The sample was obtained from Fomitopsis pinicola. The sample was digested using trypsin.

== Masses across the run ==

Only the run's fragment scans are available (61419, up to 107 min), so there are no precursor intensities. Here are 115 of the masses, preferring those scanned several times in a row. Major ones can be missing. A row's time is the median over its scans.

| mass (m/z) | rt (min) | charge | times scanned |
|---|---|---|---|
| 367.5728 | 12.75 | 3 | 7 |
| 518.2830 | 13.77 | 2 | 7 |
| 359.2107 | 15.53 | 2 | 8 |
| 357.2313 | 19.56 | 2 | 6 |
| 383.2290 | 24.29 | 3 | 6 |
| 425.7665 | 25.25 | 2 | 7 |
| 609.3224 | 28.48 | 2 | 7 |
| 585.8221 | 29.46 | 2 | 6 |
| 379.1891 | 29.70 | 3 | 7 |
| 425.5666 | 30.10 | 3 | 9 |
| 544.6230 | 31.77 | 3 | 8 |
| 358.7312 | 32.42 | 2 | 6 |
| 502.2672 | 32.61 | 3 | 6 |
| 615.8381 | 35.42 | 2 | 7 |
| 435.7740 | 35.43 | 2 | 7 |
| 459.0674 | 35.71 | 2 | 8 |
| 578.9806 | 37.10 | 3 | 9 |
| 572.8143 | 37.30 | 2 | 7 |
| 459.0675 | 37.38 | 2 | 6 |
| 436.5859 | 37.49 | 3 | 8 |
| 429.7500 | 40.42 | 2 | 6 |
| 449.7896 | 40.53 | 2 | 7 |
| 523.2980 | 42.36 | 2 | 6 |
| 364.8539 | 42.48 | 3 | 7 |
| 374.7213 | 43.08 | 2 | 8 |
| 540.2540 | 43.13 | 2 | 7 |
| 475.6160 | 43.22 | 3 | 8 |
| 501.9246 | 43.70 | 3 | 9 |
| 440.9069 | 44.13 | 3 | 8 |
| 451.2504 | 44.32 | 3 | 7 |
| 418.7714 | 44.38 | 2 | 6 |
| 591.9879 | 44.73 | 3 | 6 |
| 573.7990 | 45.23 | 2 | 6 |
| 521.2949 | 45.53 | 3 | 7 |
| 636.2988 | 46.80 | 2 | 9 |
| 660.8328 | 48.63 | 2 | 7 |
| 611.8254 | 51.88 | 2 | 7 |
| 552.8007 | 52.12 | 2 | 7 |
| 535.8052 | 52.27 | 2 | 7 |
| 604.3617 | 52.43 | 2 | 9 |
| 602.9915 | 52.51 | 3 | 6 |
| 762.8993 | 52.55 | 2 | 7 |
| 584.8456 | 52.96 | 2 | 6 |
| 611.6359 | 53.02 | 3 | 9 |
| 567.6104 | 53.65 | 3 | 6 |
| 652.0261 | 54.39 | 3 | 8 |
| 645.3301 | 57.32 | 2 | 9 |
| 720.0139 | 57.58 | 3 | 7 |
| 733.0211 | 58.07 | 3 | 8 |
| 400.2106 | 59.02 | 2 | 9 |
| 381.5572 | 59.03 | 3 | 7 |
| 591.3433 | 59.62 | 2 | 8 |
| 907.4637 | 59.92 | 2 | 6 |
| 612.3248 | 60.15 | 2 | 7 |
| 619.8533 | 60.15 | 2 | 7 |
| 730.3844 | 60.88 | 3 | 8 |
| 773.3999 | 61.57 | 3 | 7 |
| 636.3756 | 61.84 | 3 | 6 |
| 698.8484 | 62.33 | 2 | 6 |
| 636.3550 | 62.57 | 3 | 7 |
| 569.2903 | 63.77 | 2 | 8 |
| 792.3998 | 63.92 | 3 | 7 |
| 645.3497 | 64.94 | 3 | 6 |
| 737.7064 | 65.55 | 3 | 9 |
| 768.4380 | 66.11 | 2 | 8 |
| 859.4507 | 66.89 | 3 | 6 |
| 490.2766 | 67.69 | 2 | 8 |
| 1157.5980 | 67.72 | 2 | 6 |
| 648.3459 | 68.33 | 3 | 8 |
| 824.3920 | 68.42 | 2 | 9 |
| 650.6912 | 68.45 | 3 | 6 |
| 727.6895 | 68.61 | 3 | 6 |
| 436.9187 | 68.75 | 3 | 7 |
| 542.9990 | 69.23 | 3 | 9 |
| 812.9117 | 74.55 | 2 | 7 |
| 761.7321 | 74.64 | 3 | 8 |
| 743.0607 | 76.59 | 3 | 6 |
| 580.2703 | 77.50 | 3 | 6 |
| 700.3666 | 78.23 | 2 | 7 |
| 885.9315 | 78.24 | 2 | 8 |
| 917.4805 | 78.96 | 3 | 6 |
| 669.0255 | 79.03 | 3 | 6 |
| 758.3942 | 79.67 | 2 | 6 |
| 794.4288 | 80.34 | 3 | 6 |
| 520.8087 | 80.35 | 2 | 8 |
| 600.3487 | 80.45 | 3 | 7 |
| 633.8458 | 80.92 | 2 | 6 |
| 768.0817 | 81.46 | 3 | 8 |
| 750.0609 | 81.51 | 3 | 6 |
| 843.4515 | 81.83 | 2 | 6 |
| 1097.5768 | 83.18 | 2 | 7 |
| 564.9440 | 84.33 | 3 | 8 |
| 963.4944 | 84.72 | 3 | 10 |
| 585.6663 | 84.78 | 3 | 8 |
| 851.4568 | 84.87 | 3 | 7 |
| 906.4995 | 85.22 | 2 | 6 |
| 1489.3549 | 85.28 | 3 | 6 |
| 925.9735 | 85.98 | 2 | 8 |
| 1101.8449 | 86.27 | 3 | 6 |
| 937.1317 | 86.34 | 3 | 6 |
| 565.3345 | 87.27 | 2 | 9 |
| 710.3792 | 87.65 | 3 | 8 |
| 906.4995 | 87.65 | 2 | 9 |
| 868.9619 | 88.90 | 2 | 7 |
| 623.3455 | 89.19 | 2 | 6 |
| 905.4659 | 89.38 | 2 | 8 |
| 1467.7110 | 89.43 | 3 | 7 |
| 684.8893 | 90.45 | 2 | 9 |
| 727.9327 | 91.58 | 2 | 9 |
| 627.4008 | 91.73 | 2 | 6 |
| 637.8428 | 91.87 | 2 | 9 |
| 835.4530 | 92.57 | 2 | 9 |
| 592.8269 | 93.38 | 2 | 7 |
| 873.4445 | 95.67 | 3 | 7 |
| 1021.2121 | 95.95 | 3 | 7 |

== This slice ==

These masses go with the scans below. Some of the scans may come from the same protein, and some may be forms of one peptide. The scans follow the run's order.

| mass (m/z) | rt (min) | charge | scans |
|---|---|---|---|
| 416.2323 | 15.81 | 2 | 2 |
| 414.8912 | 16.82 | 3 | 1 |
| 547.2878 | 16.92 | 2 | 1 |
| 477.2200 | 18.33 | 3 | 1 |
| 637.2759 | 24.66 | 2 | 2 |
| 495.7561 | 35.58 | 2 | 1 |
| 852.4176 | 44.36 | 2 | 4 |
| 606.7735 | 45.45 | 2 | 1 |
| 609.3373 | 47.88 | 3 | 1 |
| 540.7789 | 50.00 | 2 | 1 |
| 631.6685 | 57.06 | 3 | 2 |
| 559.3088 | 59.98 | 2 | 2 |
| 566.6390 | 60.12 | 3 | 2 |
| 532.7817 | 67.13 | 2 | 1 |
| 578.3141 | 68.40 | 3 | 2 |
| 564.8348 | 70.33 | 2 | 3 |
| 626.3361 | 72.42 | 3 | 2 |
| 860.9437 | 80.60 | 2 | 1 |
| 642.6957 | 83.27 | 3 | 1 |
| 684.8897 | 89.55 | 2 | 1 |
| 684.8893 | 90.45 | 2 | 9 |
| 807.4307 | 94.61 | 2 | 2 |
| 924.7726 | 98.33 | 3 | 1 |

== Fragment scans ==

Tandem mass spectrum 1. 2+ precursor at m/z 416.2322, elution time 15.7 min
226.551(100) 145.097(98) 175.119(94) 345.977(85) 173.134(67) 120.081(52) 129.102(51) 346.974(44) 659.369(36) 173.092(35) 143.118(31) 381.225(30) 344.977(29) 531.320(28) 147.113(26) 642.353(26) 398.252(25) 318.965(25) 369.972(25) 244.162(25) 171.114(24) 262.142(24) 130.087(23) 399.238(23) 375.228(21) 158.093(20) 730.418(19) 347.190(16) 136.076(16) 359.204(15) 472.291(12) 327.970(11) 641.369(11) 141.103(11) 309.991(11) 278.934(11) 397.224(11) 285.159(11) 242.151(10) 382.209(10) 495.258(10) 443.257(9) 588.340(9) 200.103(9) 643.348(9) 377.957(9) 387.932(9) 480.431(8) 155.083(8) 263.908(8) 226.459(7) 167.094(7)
Candidate peptides: {"TAQGVLDK": "very high, 99%"}
From: NADH:flavin oxidoreductase/NADH oxidase N-terminal domain-containing protein (FOMPIDRAFT_43421, S8EJL0, Fomitopsis schrenkii)
Identified fragments:
145.097  a2
129.102  y1-H2O
659.369  y6
173.092  b2
531.320  y5
147.113  y1
642.353  y6-NH3
262.142  y2
130.087  y1-NH3
375.228  y3
730.418  y7
641.369  y6-H2O
285.159  QGV internal
155.083  b2-H2O

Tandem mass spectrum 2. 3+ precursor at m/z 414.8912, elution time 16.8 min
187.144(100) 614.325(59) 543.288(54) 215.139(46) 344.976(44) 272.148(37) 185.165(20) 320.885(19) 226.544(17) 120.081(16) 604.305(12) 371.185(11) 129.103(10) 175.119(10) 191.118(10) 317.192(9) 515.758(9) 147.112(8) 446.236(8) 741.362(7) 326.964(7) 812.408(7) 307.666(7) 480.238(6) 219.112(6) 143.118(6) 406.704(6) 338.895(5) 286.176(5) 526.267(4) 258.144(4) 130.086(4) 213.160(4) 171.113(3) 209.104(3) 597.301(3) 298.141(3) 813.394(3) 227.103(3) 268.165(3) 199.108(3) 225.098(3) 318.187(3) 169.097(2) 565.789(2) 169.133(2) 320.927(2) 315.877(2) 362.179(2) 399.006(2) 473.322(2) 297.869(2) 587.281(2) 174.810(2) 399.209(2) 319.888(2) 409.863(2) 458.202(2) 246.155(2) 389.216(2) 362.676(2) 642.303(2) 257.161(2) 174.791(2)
Candidate peptides: {"IVAFAHSQNQK": "very high, 99%"}
From: NADH:flavin oxidoreductase/NADH oxidase N-terminal domain-containing protein (FOMPIDRAFT_43421, S8EJL0, Fomitopsis schrenkii)
Identified fragments:
185.165  a2
120.081  imm F
604.305  y5
371.185  y6(2+)
129.103  y1-H2O
515.758  y9(2+)
147.112  y1
741.362  y6
812.408  y7
480.238  y8(2+)
406.704  y7(2+)
258.144  y2-NH3
130.086  y1-NH3
213.160  b2
362.179  y6-H2O(2+)
587.281  y5-NH3
389.216  y3
362.676  y6-NH3(2+)
257.161  y2-H2O

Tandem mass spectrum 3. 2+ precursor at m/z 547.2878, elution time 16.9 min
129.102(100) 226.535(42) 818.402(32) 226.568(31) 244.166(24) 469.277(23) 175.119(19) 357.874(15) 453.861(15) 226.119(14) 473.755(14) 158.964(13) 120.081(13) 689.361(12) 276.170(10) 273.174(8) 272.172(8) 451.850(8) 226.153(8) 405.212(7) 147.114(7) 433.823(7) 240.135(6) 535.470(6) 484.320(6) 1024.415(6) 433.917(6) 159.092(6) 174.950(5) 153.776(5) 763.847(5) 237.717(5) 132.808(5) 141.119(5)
Candidate peptides: {"FKEGYPQPK": "very high, 99%"}
From: NADH:flavin oxidoreductase/NADH oxidase N-terminal domain-containing protein (FOMPIDRAFT_43421, S8EJL0, Fomitopsis schrenkii)
Identified fragments:
129.102  y1-H2O
818.402  y7
244.166  y2
469.277  y4
473.755  y8(2+)
120.081  imm F
689.361  y6
276.170  b2
226.153  y2-H2O
405.212  b3
147.114  y1

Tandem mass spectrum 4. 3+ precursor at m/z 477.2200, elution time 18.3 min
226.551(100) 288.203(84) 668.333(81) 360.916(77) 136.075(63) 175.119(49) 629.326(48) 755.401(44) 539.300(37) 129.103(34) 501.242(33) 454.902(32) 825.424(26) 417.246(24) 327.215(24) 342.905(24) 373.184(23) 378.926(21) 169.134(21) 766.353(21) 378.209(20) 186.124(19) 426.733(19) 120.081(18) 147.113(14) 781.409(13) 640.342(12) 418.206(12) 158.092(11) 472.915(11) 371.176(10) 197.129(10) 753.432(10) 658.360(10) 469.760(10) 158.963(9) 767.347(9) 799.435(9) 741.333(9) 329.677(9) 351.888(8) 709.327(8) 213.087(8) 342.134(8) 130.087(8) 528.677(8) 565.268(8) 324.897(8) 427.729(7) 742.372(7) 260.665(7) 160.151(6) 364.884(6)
Candidate peptides: {"RTDQYGGSFENR": "very high, 99%"}
From: NADH:flavin oxidoreductase/NADH oxidase N-terminal domain-containing protein (FOMPIDRAFT_43421, S8EJL0, Fomitopsis schrenkii)
Identified fragments:
136.075  imm Y
175.119  y1
501.242  b4
373.184  b3
766.353  y7
120.081  imm F
418.206  y3
158.092  y1-NH3
709.327  y6
565.268  y4

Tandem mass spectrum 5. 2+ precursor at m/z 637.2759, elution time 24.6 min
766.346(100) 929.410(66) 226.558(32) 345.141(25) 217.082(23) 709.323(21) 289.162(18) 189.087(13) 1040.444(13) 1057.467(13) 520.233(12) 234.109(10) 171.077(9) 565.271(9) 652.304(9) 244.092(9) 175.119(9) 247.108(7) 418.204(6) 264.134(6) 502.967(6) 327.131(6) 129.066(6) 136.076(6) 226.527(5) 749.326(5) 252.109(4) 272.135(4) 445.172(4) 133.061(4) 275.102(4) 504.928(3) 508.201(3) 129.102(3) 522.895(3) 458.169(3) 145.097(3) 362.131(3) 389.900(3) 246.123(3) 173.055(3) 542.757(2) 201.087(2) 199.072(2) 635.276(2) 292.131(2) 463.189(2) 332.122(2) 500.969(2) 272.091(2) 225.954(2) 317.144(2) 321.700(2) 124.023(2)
Relative to scan 4, the neutral mass is about 156.10 Da lighter. The peaks in common include that scan's y1, y3, y4, y6 and y7. Moved by the same mass: that scan's b3 to 217.082 (b2 here), b4 to 345.141 (b3 here).
Candidate peptides: {"TDQYGGSFENR": "very high, 99%"}
From: NADH:flavin oxidoreductase/NADH oxidase N-terminal domain-containing protein (FOMPIDRAFT_43421, S8EJL0, Fomitopsis schrenkii)
Identified fragments:
766.346  y7
929.410  y8
345.141  b3
217.082  b2
709.323  y6
289.162  y2
189.087  a2
1040.444  y9-NH3
1057.467  y9
520.233  y9-H2O(2+)
565.271  y4
652.304  y5
244.092  DQ internal
175.119  y1
418.204  y3
264.134  QY-CO internal
327.131  b3-H2O
136.076  imm Y
749.326  y7-NH3
272.135  y2-NH3
508.201  b4
199.072  b2-H2O
635.276  y5-NH3
292.131  QY internal
317.144  a3

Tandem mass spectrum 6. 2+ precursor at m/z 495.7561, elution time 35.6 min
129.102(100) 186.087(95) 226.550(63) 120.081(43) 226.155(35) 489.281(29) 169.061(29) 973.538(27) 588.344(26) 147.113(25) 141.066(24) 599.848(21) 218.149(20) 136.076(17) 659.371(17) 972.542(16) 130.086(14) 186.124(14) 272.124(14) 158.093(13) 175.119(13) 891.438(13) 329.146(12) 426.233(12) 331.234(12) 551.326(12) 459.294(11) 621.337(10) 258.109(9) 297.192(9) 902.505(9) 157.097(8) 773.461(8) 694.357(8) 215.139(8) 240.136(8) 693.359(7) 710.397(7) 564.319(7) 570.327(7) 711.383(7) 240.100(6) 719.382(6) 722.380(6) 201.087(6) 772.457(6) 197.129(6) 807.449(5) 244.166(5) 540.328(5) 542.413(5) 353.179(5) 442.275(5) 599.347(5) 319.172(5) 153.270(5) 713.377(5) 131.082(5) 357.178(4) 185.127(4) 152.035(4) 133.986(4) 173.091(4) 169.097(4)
Candidate peptides: {"VGDMVGLSGR": "very high, 99%"}
From: Uncharacterized protein (FOMPIDRAFT_1023158, S8FJV6, Fomitopsis schrenkii)
Identified fragments:
129.102  a2
489.281  y5
588.344  y6
272.124  b3
158.093  y1-NH3
175.119  y1
891.438  y9
157.097  b2
570.327  y6-H2O
719.382  y7
319.172  y3
Probably mixed in: ANVPKAELAEQLAK, charge 3, m/z 494.62; its peaks: y1 147.113, b2 186.087, y2 218.149, y3 331.234, y4 459.294, y6 659.371, y7 772.457, y9 972.542

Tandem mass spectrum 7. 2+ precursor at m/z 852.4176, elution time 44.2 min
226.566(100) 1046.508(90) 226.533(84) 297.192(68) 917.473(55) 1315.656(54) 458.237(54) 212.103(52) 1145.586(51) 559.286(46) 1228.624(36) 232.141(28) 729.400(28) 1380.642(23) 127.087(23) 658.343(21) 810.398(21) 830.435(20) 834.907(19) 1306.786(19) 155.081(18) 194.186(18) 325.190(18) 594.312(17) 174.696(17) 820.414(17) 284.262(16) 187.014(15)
Candidate peptides: {"GPGLSM[+15.9949]VESTAVTPEGR": "very high, 99%"}
From: NADH:flavin oxidoreductase/NADH oxidase N-terminal domain-containing protein (FOMPIDRAFT_43421, S8EJL0, Fomitopsis schrenkii)
Identified fragments:
1046.508  y10
297.192  a4
917.473  y9
1315.656  y13-CH4SO
458.237  y4
212.103  b3
1145.586  y11
559.286  y5
1228.624  y12-CH4SO
232.141  y2
729.400  y7
127.087  a2
658.343  y6
810.398  b9-CH4SO
830.435  y8
155.081  b2
325.190  b4

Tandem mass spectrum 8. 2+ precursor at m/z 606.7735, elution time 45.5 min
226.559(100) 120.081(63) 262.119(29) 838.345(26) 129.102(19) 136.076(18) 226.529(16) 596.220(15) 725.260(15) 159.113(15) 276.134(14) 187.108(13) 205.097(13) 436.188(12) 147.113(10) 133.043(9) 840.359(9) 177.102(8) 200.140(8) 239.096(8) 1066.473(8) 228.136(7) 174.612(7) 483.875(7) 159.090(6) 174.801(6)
Candidate peptides: {"FGGLLEC[+57.0215]C[+57.0215]EK": "very high, 99%"}
From: Eisosome component PIL1-domain-containing protein (FOMPIDRAFT_153426, S8FIM6, Fomitopsis schrenkii)
Identified fragments:
120.081  imm F
262.119  b3
838.345  y6
129.102  y1-H2O
596.220  y4
725.260  y5
205.097  b2
436.188  y3
147.113  y1
133.043  imm C(cam)
177.102  a2
228.136  GGL internal

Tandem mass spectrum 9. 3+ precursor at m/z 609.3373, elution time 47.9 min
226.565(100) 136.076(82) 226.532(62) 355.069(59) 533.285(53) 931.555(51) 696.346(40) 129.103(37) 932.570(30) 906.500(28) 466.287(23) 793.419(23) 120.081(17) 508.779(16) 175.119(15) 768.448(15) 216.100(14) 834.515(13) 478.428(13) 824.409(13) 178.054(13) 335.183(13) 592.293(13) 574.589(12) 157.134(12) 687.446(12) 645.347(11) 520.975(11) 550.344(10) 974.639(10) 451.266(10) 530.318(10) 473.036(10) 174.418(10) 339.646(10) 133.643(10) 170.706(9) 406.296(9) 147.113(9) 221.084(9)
Candidate peptides: {"IHGGPAYQAPFAELVKK": "high, 90%"}
From: NADH:flavin oxidoreductase/NADH oxidase N-terminal domain-containing protein (FOMPIDRAFT_43421, S8EJL0, Fomitopsis schrenkii)
Identified fragments:
136.076  imm Y
533.285  b6
931.555  y8
696.346  b7
129.103  y1-H2O
466.287  y8(2+)
120.081  imm F
834.515  y7
824.409  b8
687.446  y6
147.113  y1

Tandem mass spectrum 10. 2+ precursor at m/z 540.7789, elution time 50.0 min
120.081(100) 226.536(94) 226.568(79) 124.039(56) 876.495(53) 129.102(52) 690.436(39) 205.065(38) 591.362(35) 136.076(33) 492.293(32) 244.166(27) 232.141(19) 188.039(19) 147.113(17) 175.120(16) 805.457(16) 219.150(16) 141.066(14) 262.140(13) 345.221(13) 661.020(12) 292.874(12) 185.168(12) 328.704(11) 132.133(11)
Candidate peptides: {"GM[+15.9949]ADVVFIGR": "very high, 99%"}
From: NADH:flavin oxidoreductase/NADH oxidase N-terminal domain-containing protein (FOMPIDRAFT_43421, S8EJL0, Fomitopsis schrenkii)
Identified fragments:
120.081  imm F
876.495  y8
690.436  y6
205.065  b2
591.362  y5
492.293  y4
232.141  y2
175.120  y1
805.457  y7
141.066  b2-CH4SO
345.221  y3

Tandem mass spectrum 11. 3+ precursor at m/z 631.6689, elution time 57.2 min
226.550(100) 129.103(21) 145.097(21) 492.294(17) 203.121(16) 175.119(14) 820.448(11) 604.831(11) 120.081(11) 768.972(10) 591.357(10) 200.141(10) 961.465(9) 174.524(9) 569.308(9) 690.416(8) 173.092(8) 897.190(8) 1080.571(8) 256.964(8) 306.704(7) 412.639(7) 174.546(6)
Compared with scan 10, this peptide measures about 812.44 Da heavier. The peaks in common include scan 10's y1, y4 and y5.
Candidate peptides: {"TAQGVLDKGM[+15.9949]ADVVFIGR": "high, 90%"}
From: NADH:flavin oxidoreductase/NADH oxidase N-terminal domain-containing protein (FOMPIDRAFT_43421, S8EJL0, Fomitopsis schrenkii)
Identified fragments:
145.097  a2
492.294  y4
175.119  y1
604.831  y11(2+)
120.081  imm F
591.357  y5
173.092  b2
1080.571  y10

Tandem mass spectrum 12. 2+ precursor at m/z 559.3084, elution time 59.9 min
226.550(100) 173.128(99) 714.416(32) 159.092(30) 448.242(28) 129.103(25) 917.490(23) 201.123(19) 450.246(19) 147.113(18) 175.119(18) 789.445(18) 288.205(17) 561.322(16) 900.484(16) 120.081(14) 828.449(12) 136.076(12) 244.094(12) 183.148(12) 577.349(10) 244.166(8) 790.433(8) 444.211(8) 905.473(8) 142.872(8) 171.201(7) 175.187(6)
Candidate peptides: {"SLQDLITAEK": "very high, 99%"}
From: Eisosome component PIL1-domain-containing protein (FOMPIDRAFT_153426, S8FIM6, Fomitopsis schrenkii)
Identified fragments:
173.128  a2
448.242  y4
129.103  y1-H2O
917.490  y8
201.123  b2
450.246  y8-H2O(2+)
147.113  y1
789.445  y7
561.322  y5
900.484  y8-NH3
244.094  QD internal
444.211  b4

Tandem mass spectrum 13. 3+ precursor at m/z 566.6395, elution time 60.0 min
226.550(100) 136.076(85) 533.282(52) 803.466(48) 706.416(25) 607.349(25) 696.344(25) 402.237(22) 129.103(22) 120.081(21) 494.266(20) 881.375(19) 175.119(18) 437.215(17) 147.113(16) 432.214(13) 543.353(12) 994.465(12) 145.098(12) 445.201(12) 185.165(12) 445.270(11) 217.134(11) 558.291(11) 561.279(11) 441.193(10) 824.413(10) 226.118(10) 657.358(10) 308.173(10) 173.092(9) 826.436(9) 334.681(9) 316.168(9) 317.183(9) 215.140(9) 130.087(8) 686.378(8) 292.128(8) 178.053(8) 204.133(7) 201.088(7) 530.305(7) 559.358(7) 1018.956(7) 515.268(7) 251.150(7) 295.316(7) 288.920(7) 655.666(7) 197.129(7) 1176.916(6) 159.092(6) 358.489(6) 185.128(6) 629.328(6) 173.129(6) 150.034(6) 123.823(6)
Against scan 9, the neutral mass is about 128.09 Da lighter. The peaks in common include scan 9's b6, b7, b8 and y1. Shifted by that mass, divided by the ion's charge: that scan's y7 to 706.416 (y6 here), y8 to 803.466 (y7 here), y8(2+) to 402.237 (y7(2+) here).
Candidate peptides: {"IHGGPAYQAPFAELVK": "very high, 99%"}
From: NADH:flavin oxidoreductase/NADH oxidase N-terminal domain-containing protein (FOMPIDRAFT_43421, S8EJL0, Fomitopsis schrenkii)
Identified fragments:
136.076  imm Y
533.282  b6
803.466  y7
706.416  y6
696.344  b7
402.237  y7(2+)
129.103  y1-H2O
120.081  imm F
147.113  y1
558.291  PFAEL internal
561.279  b11-H2O(2+)
824.413  b8
226.118  GPA internal
657.358  PFAELV internal
308.173  b3
316.168  APF internal
130.087  y1-NH3
515.268  b6-H2O
251.150  b2
Probably mixed in: AVHEPMTDLVILM[+15.9949]SK, charge 3, m/z 567.30; its peaks: b4 437.215, y4 494.266, y5 607.349, b9 994.465

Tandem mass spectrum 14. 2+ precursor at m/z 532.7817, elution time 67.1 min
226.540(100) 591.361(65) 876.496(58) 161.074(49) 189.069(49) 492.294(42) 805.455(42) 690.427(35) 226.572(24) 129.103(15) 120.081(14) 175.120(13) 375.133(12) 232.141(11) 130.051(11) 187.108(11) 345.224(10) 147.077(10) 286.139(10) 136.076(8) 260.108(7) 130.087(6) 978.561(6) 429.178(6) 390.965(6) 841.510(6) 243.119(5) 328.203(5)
Relative to scan 10, the neutral mass is about 15.99 Da lighter. Shared peaks include scan 10's y1, y2, y3, y4, y5, y6, y7 and y8. Shifted by that mass: scan 10's b2 to 189.069.
Candidate peptides: {"GMADVVFIGR": "very high, 99%"}
From: NADH:flavin oxidoreductase/NADH oxidase N-terminal domain-containing protein (FOMPIDRAFT_43421, S8EJL0, Fomitopsis schrenkii)
Identified fragments:
591.361  y5
876.496  y8
161.074  a2
189.069  b2
492.294  y4
805.455  y7
690.427  y6
120.081  imm F
175.120  y1
375.133  b4
232.141  y2
345.224  y3
286.139  ADV internal
260.108  b3
328.203  y3-NH3

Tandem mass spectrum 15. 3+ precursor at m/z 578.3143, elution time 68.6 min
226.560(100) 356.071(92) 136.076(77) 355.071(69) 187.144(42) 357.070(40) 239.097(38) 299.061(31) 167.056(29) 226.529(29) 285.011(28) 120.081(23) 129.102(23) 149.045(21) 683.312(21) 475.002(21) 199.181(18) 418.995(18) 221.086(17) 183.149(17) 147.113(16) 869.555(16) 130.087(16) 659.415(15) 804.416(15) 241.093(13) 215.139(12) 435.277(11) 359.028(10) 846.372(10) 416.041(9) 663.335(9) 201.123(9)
Candidate peptides: unassigned

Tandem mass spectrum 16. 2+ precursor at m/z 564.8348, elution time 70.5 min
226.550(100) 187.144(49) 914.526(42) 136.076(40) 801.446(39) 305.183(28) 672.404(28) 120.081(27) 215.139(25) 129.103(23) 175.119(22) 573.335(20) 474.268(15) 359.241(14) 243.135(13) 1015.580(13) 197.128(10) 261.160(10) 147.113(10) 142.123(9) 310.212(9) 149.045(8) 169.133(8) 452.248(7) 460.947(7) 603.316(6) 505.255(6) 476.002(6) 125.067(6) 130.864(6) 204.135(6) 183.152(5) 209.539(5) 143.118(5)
Candidate peptides: {"LTLEVVDAIR": "very high, 99%"}
From: NADH:flavin oxidoreductase/NADH oxidase N-terminal domain-containing protein (FOMPIDRAFT_43421, S8EJL0, Fomitopsis schrenkii)
Identified fragments:
187.144  a2
914.526  y8
801.446  y7
672.404  y6
215.139  b2
175.119  y1
573.335  y5
474.268  y4
359.241  y3
243.135  LE internal
1015.580  y9
197.128  b2-H2O
310.212  b3-H2O

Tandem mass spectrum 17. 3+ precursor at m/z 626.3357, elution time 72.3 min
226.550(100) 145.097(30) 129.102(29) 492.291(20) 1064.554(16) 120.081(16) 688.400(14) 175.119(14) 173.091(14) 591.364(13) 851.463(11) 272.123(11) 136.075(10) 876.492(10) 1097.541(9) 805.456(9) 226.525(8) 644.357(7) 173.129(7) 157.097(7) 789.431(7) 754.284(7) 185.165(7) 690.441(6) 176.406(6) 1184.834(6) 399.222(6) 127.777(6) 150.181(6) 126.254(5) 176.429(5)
Compared with scan 11, the neutral mass is about 16.00 Da lighter. Recurring here: scan 11's b2, y1, y4 and y5. Shifted by that mass: scan 11's y10 to 1064.554.
Candidate peptides: {"TAQGVLDKGMADVVFIGR": "high, 90%"}
From: NADH:flavin oxidoreductase/NADH oxidase N-terminal domain-containing protein (FOMPIDRAFT_43421, S8EJL0, Fomitopsis schrenkii)
Identified fragments:
145.097  a2
492.291  y4
1064.554  y10
120.081  imm F
175.119  y1
173.091  b2
591.364  y5
876.492  y8
805.456  y7

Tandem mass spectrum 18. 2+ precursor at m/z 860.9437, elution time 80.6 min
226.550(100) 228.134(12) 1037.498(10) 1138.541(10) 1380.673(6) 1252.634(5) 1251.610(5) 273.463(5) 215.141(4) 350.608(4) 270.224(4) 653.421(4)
Candidate peptides: {"GGLLELTGC[+57.0215]VTSLDGTK": "high, 90%"}
From: Porphobilinogen deaminase (FOMPIDRAFT_1093440, S8FAZ3, Fomitopsis schrenkii)
Identified fragments:
228.134  b3
1037.498  y10
1138.541  y11
1380.673  y13
1251.610  y12

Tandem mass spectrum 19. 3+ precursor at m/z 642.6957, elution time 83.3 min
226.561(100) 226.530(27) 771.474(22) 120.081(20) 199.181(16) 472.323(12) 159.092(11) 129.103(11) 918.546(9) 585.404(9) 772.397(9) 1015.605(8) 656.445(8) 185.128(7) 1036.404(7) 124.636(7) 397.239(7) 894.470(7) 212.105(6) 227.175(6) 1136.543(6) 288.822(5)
Candidate peptides: {"IAKLDAPDSPFDAIILAR": "high, 90%"}
From: Porphobilinogen deaminase (FOMPIDRAFT_1093440, S8FAZ3, Fomitopsis schrenkii)
Identified fragments:
771.474  y7
120.081  imm F
472.323  y4
918.546  y8
585.404  y5
1015.605  y9
656.445  y6
185.128  b2
894.470  b9-NH3

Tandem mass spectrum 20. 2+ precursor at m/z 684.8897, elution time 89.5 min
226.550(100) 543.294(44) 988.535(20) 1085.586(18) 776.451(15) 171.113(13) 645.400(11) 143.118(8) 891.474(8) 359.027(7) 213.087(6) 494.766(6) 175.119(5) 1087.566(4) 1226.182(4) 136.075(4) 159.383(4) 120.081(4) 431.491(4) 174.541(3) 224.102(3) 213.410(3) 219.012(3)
Candidate peptides: {"AVIPPDMPLFLR": "very high, 99%"}
From: NADH:flavin oxidoreductase/NADH oxidase N-terminal domain-containing protein (FOMPIDRAFT_43421, S8EJL0, Fomitopsis schrenkii)
Identified fragments:
543.294  y9(2+)
988.535  y8
1085.586  y9
776.451  y6
171.113  b2
645.400  y5
143.118  a2
891.474  y7
213.087  PD internal
494.766  y8(2+)
175.119  y1
120.081  imm F

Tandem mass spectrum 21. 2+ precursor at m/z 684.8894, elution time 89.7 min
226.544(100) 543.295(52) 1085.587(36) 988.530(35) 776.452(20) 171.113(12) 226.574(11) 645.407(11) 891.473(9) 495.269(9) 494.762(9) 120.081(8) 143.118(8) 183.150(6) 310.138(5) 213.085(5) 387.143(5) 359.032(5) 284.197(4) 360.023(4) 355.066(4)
Same precursor as scan 20 and at about the same time. Shared peaks include scan 20's b2, y5, y6, y7, y8, y8(2+), y9 and y9(2+).
Candidate peptides: {"AVIPPDMPLFLR": "very high, 99%"}
From: NADH:flavin oxidoreductase/NADH oxidase N-terminal domain-containing protein (FOMPIDRAFT_43421, S8EJL0, Fomitopsis schrenkii)
Identified fragments:
543.295  y9(2+)
1085.587  y9
988.530  y8
776.452  y6
171.113  b2
645.407  y5
891.473  y7
494.762  y8(2+)
120.081  imm F
143.118  a2
310.138  PPD internal
284.197  b3

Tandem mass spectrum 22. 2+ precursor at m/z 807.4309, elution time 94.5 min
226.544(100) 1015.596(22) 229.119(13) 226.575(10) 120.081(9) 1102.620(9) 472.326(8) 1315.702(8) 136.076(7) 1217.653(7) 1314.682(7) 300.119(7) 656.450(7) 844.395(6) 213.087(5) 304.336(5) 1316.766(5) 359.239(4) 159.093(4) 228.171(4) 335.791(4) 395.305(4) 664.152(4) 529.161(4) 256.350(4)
Compared with scan 19, this peptide measures about 312.22 Da lighter. Shared peaks include scan 19's y4, y6 and y9.
Candidate peptides: {"LDAPDSPFDAIILAR": "very high, 99%"}
From: Porphobilinogen deaminase (FOMPIDRAFT_1093440, S8FAZ3, Fomitopsis schrenkii)
Identified fragments:
1015.596  y9
229.119  b2
120.081  imm F
1102.620  y10
472.326  y4
1217.653  y11
1314.682  y12
300.119  PDS internal
656.450  y6
359.239  y3

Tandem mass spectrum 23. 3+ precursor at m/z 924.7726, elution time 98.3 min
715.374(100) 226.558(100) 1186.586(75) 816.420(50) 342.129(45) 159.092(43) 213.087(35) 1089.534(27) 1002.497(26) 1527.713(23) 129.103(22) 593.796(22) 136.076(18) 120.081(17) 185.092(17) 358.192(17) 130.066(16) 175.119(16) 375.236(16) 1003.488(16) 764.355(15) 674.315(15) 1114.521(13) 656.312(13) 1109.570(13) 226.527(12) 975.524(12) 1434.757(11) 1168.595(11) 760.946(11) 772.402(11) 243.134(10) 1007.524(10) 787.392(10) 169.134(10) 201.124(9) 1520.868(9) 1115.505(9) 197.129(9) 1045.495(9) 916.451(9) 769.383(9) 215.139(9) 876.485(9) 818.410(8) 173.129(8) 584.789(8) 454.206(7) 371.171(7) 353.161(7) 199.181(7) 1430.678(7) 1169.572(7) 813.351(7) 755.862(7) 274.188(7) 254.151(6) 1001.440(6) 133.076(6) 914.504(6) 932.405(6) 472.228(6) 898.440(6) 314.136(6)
Candidate peptides: {"ISATDWLEESLPDEPSWTPQDTVR": "very high, 99%"}
From: NADH:flavin oxidoreductase/NADH oxidase N-terminal domain-containing protein (FOMPIDRAFT_43421, S8EJL0, Fomitopsis schrenkii)
Identified fragments:
715.374  y6
1186.586  y10
816.420  y7
342.129  PDE internal
159.092  imm W
213.087  PD internal
1089.534  y9
1002.497  y8
1527.713  y13
593.796  y10(2+)
185.092  PS internal
358.192  y6(2+)
175.119  y1
375.236  y3
764.355  y13(2+)
674.315  b6
656.312  b6-H2O
243.134  LE internal
787.392  b7
201.124  b2
1045.495  b9
916.451  b8
769.383  b7-H2O
215.139  LE-CO internal
173.129  a2
584.789  y10-H2O(2+)
371.171  PSW internal
353.161  PSW-H2O internal
1169.572  y10-NH3
274.188  y2
254.151  b3-H2O
898.440  b8-H2O
314.136  EPS internal

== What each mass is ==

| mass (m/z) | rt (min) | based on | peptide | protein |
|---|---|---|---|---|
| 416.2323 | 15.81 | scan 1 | TAQGVLDK | NADH:flavin oxidoreductase/NADH oxidase N-terminal domain-containing protein (S8EJL0) |
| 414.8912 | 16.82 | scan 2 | IVAFAHSQNQK | NADH:flavin oxidoreductase/NADH oxidase N-terminal domain-containing protein (S8EJL0) |
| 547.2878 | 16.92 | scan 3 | FKEGYPQPK | NADH:flavin oxidoreductase/NADH oxidase N-terminal domain-containing protein (S8EJL0) |
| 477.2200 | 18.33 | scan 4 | RTDQYGGSFENR | NADH:flavin oxidoreductase/NADH oxidase N-terminal domain-containing protein (S8EJL0) |
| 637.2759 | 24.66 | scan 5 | TDQYGGSFENR | NADH:flavin oxidoreductase/NADH oxidase N-terminal domain-containing protein (S8EJL0) |
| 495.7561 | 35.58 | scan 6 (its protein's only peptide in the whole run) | VGDMVGLSGR | Uncharacterized protein (S8FJV6) (rests on one peptide) |
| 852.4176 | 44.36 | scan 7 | GPGLSM[+15.9949]VESTAVTPEGR | NADH:flavin oxidoreductase/NADH oxidase N-terminal domain-containing protein (S8EJL0) |
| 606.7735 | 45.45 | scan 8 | FGGLLEC[+57.0215]C[+57.0215]EK | Eisosome component PIL1-domain-containing protein (S8FIM6) |
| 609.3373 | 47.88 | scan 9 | IHGGPAYQAPFAELVKK | NADH:flavin oxidoreductase/NADH oxidase N-terminal domain-containing protein (S8EJL0) |
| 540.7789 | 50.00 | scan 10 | GM[+15.9949]ADVVFIGR | NADH:flavin oxidoreductase/NADH oxidase N-terminal domain-containing protein (S8EJL0) |
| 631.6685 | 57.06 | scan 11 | TAQGVLDKGM[+15.9949]ADVVFIGR | NADH:flavin oxidoreductase/NADH oxidase N-terminal domain-containing protein (S8EJL0) |
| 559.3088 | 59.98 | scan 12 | SLQDLITAEK | Eisosome component PIL1-domain-containing protein (S8FIM6) |
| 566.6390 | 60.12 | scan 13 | IHGGPAYQAPFAELVK | NADH:flavin oxidoreductase/NADH oxidase N-terminal domain-containing protein (S8EJL0) |
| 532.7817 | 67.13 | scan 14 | GMADVVFIGR | NADH:flavin oxidoreductase/NADH oxidase N-terminal domain-containing protein (S8EJL0) |
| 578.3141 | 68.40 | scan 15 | unlabelled | - |
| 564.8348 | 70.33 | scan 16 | LTLEVVDAIR | NADH:flavin oxidoreductase/NADH oxidase N-terminal domain-containing protein (S8EJL0) |
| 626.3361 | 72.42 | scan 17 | TAQGVLDKGMADVVFIGR | NADH:flavin oxidoreductase/NADH oxidase N-terminal domain-containing protein (S8EJL0) |
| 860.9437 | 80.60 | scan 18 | GGLLELTGC[+57.0215]VTSLDGTK | Porphobilinogen deaminase (S8FAZ3) |
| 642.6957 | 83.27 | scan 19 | IAKLDAPDSPFDAIILAR | Porphobilinogen deaminase (S8FAZ3) |
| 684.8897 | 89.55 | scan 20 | AVIPPDMPLFLR | NADH:flavin oxidoreductase/NADH oxidase N-terminal domain-containing protein (S8EJL0) |
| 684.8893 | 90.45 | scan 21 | AVIPPDMPLFLR | NADH:flavin oxidoreductase/NADH oxidase N-terminal domain-containing protein (S8EJL0) |
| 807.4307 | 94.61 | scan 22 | LDAPDSPFDAIILAR | Porphobilinogen deaminase (S8FAZ3) |
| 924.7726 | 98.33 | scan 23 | ISATDWLEESLPDEPSWTPQDTVR | NADH:flavin oxidoreductase/NADH oxidase N-terminal domain-containing protein (S8EJL0) |

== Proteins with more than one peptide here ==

- Scans 1, 2, 3, 4, 5, 7, 9, 10, 11, 13, 14, 16, 17, 20, 21 and 23: 13 peptides of NADH:flavin oxidoreductase/NADH oxidase N-terminal domain-containing protein (FOMPIDRAFT_43421, S8EJL0, Fomitopsis schrenkii). These scans cover residues 80-96, 116-126, 170-178, 228-239, 242-287, 313-329 and 348-365 of its 414 residues.
- Scans 8 and 12: 2 peptides of Eisosome component PIL1-domain-containing protein (FOMPIDRAFT_153426, S8FIM6, Fomitopsis schrenkii). These scans cover residues 26-35 and 183-192 of its 898 residues.
- Scans 18, 19 and 22: 3 peptides of Porphobilinogen deaminase (FOMPIDRAFT_1093440, S8FAZ3, Fomitopsis schrenkii). These scans cover residues 167-184 and 273-289 of its 340 residues.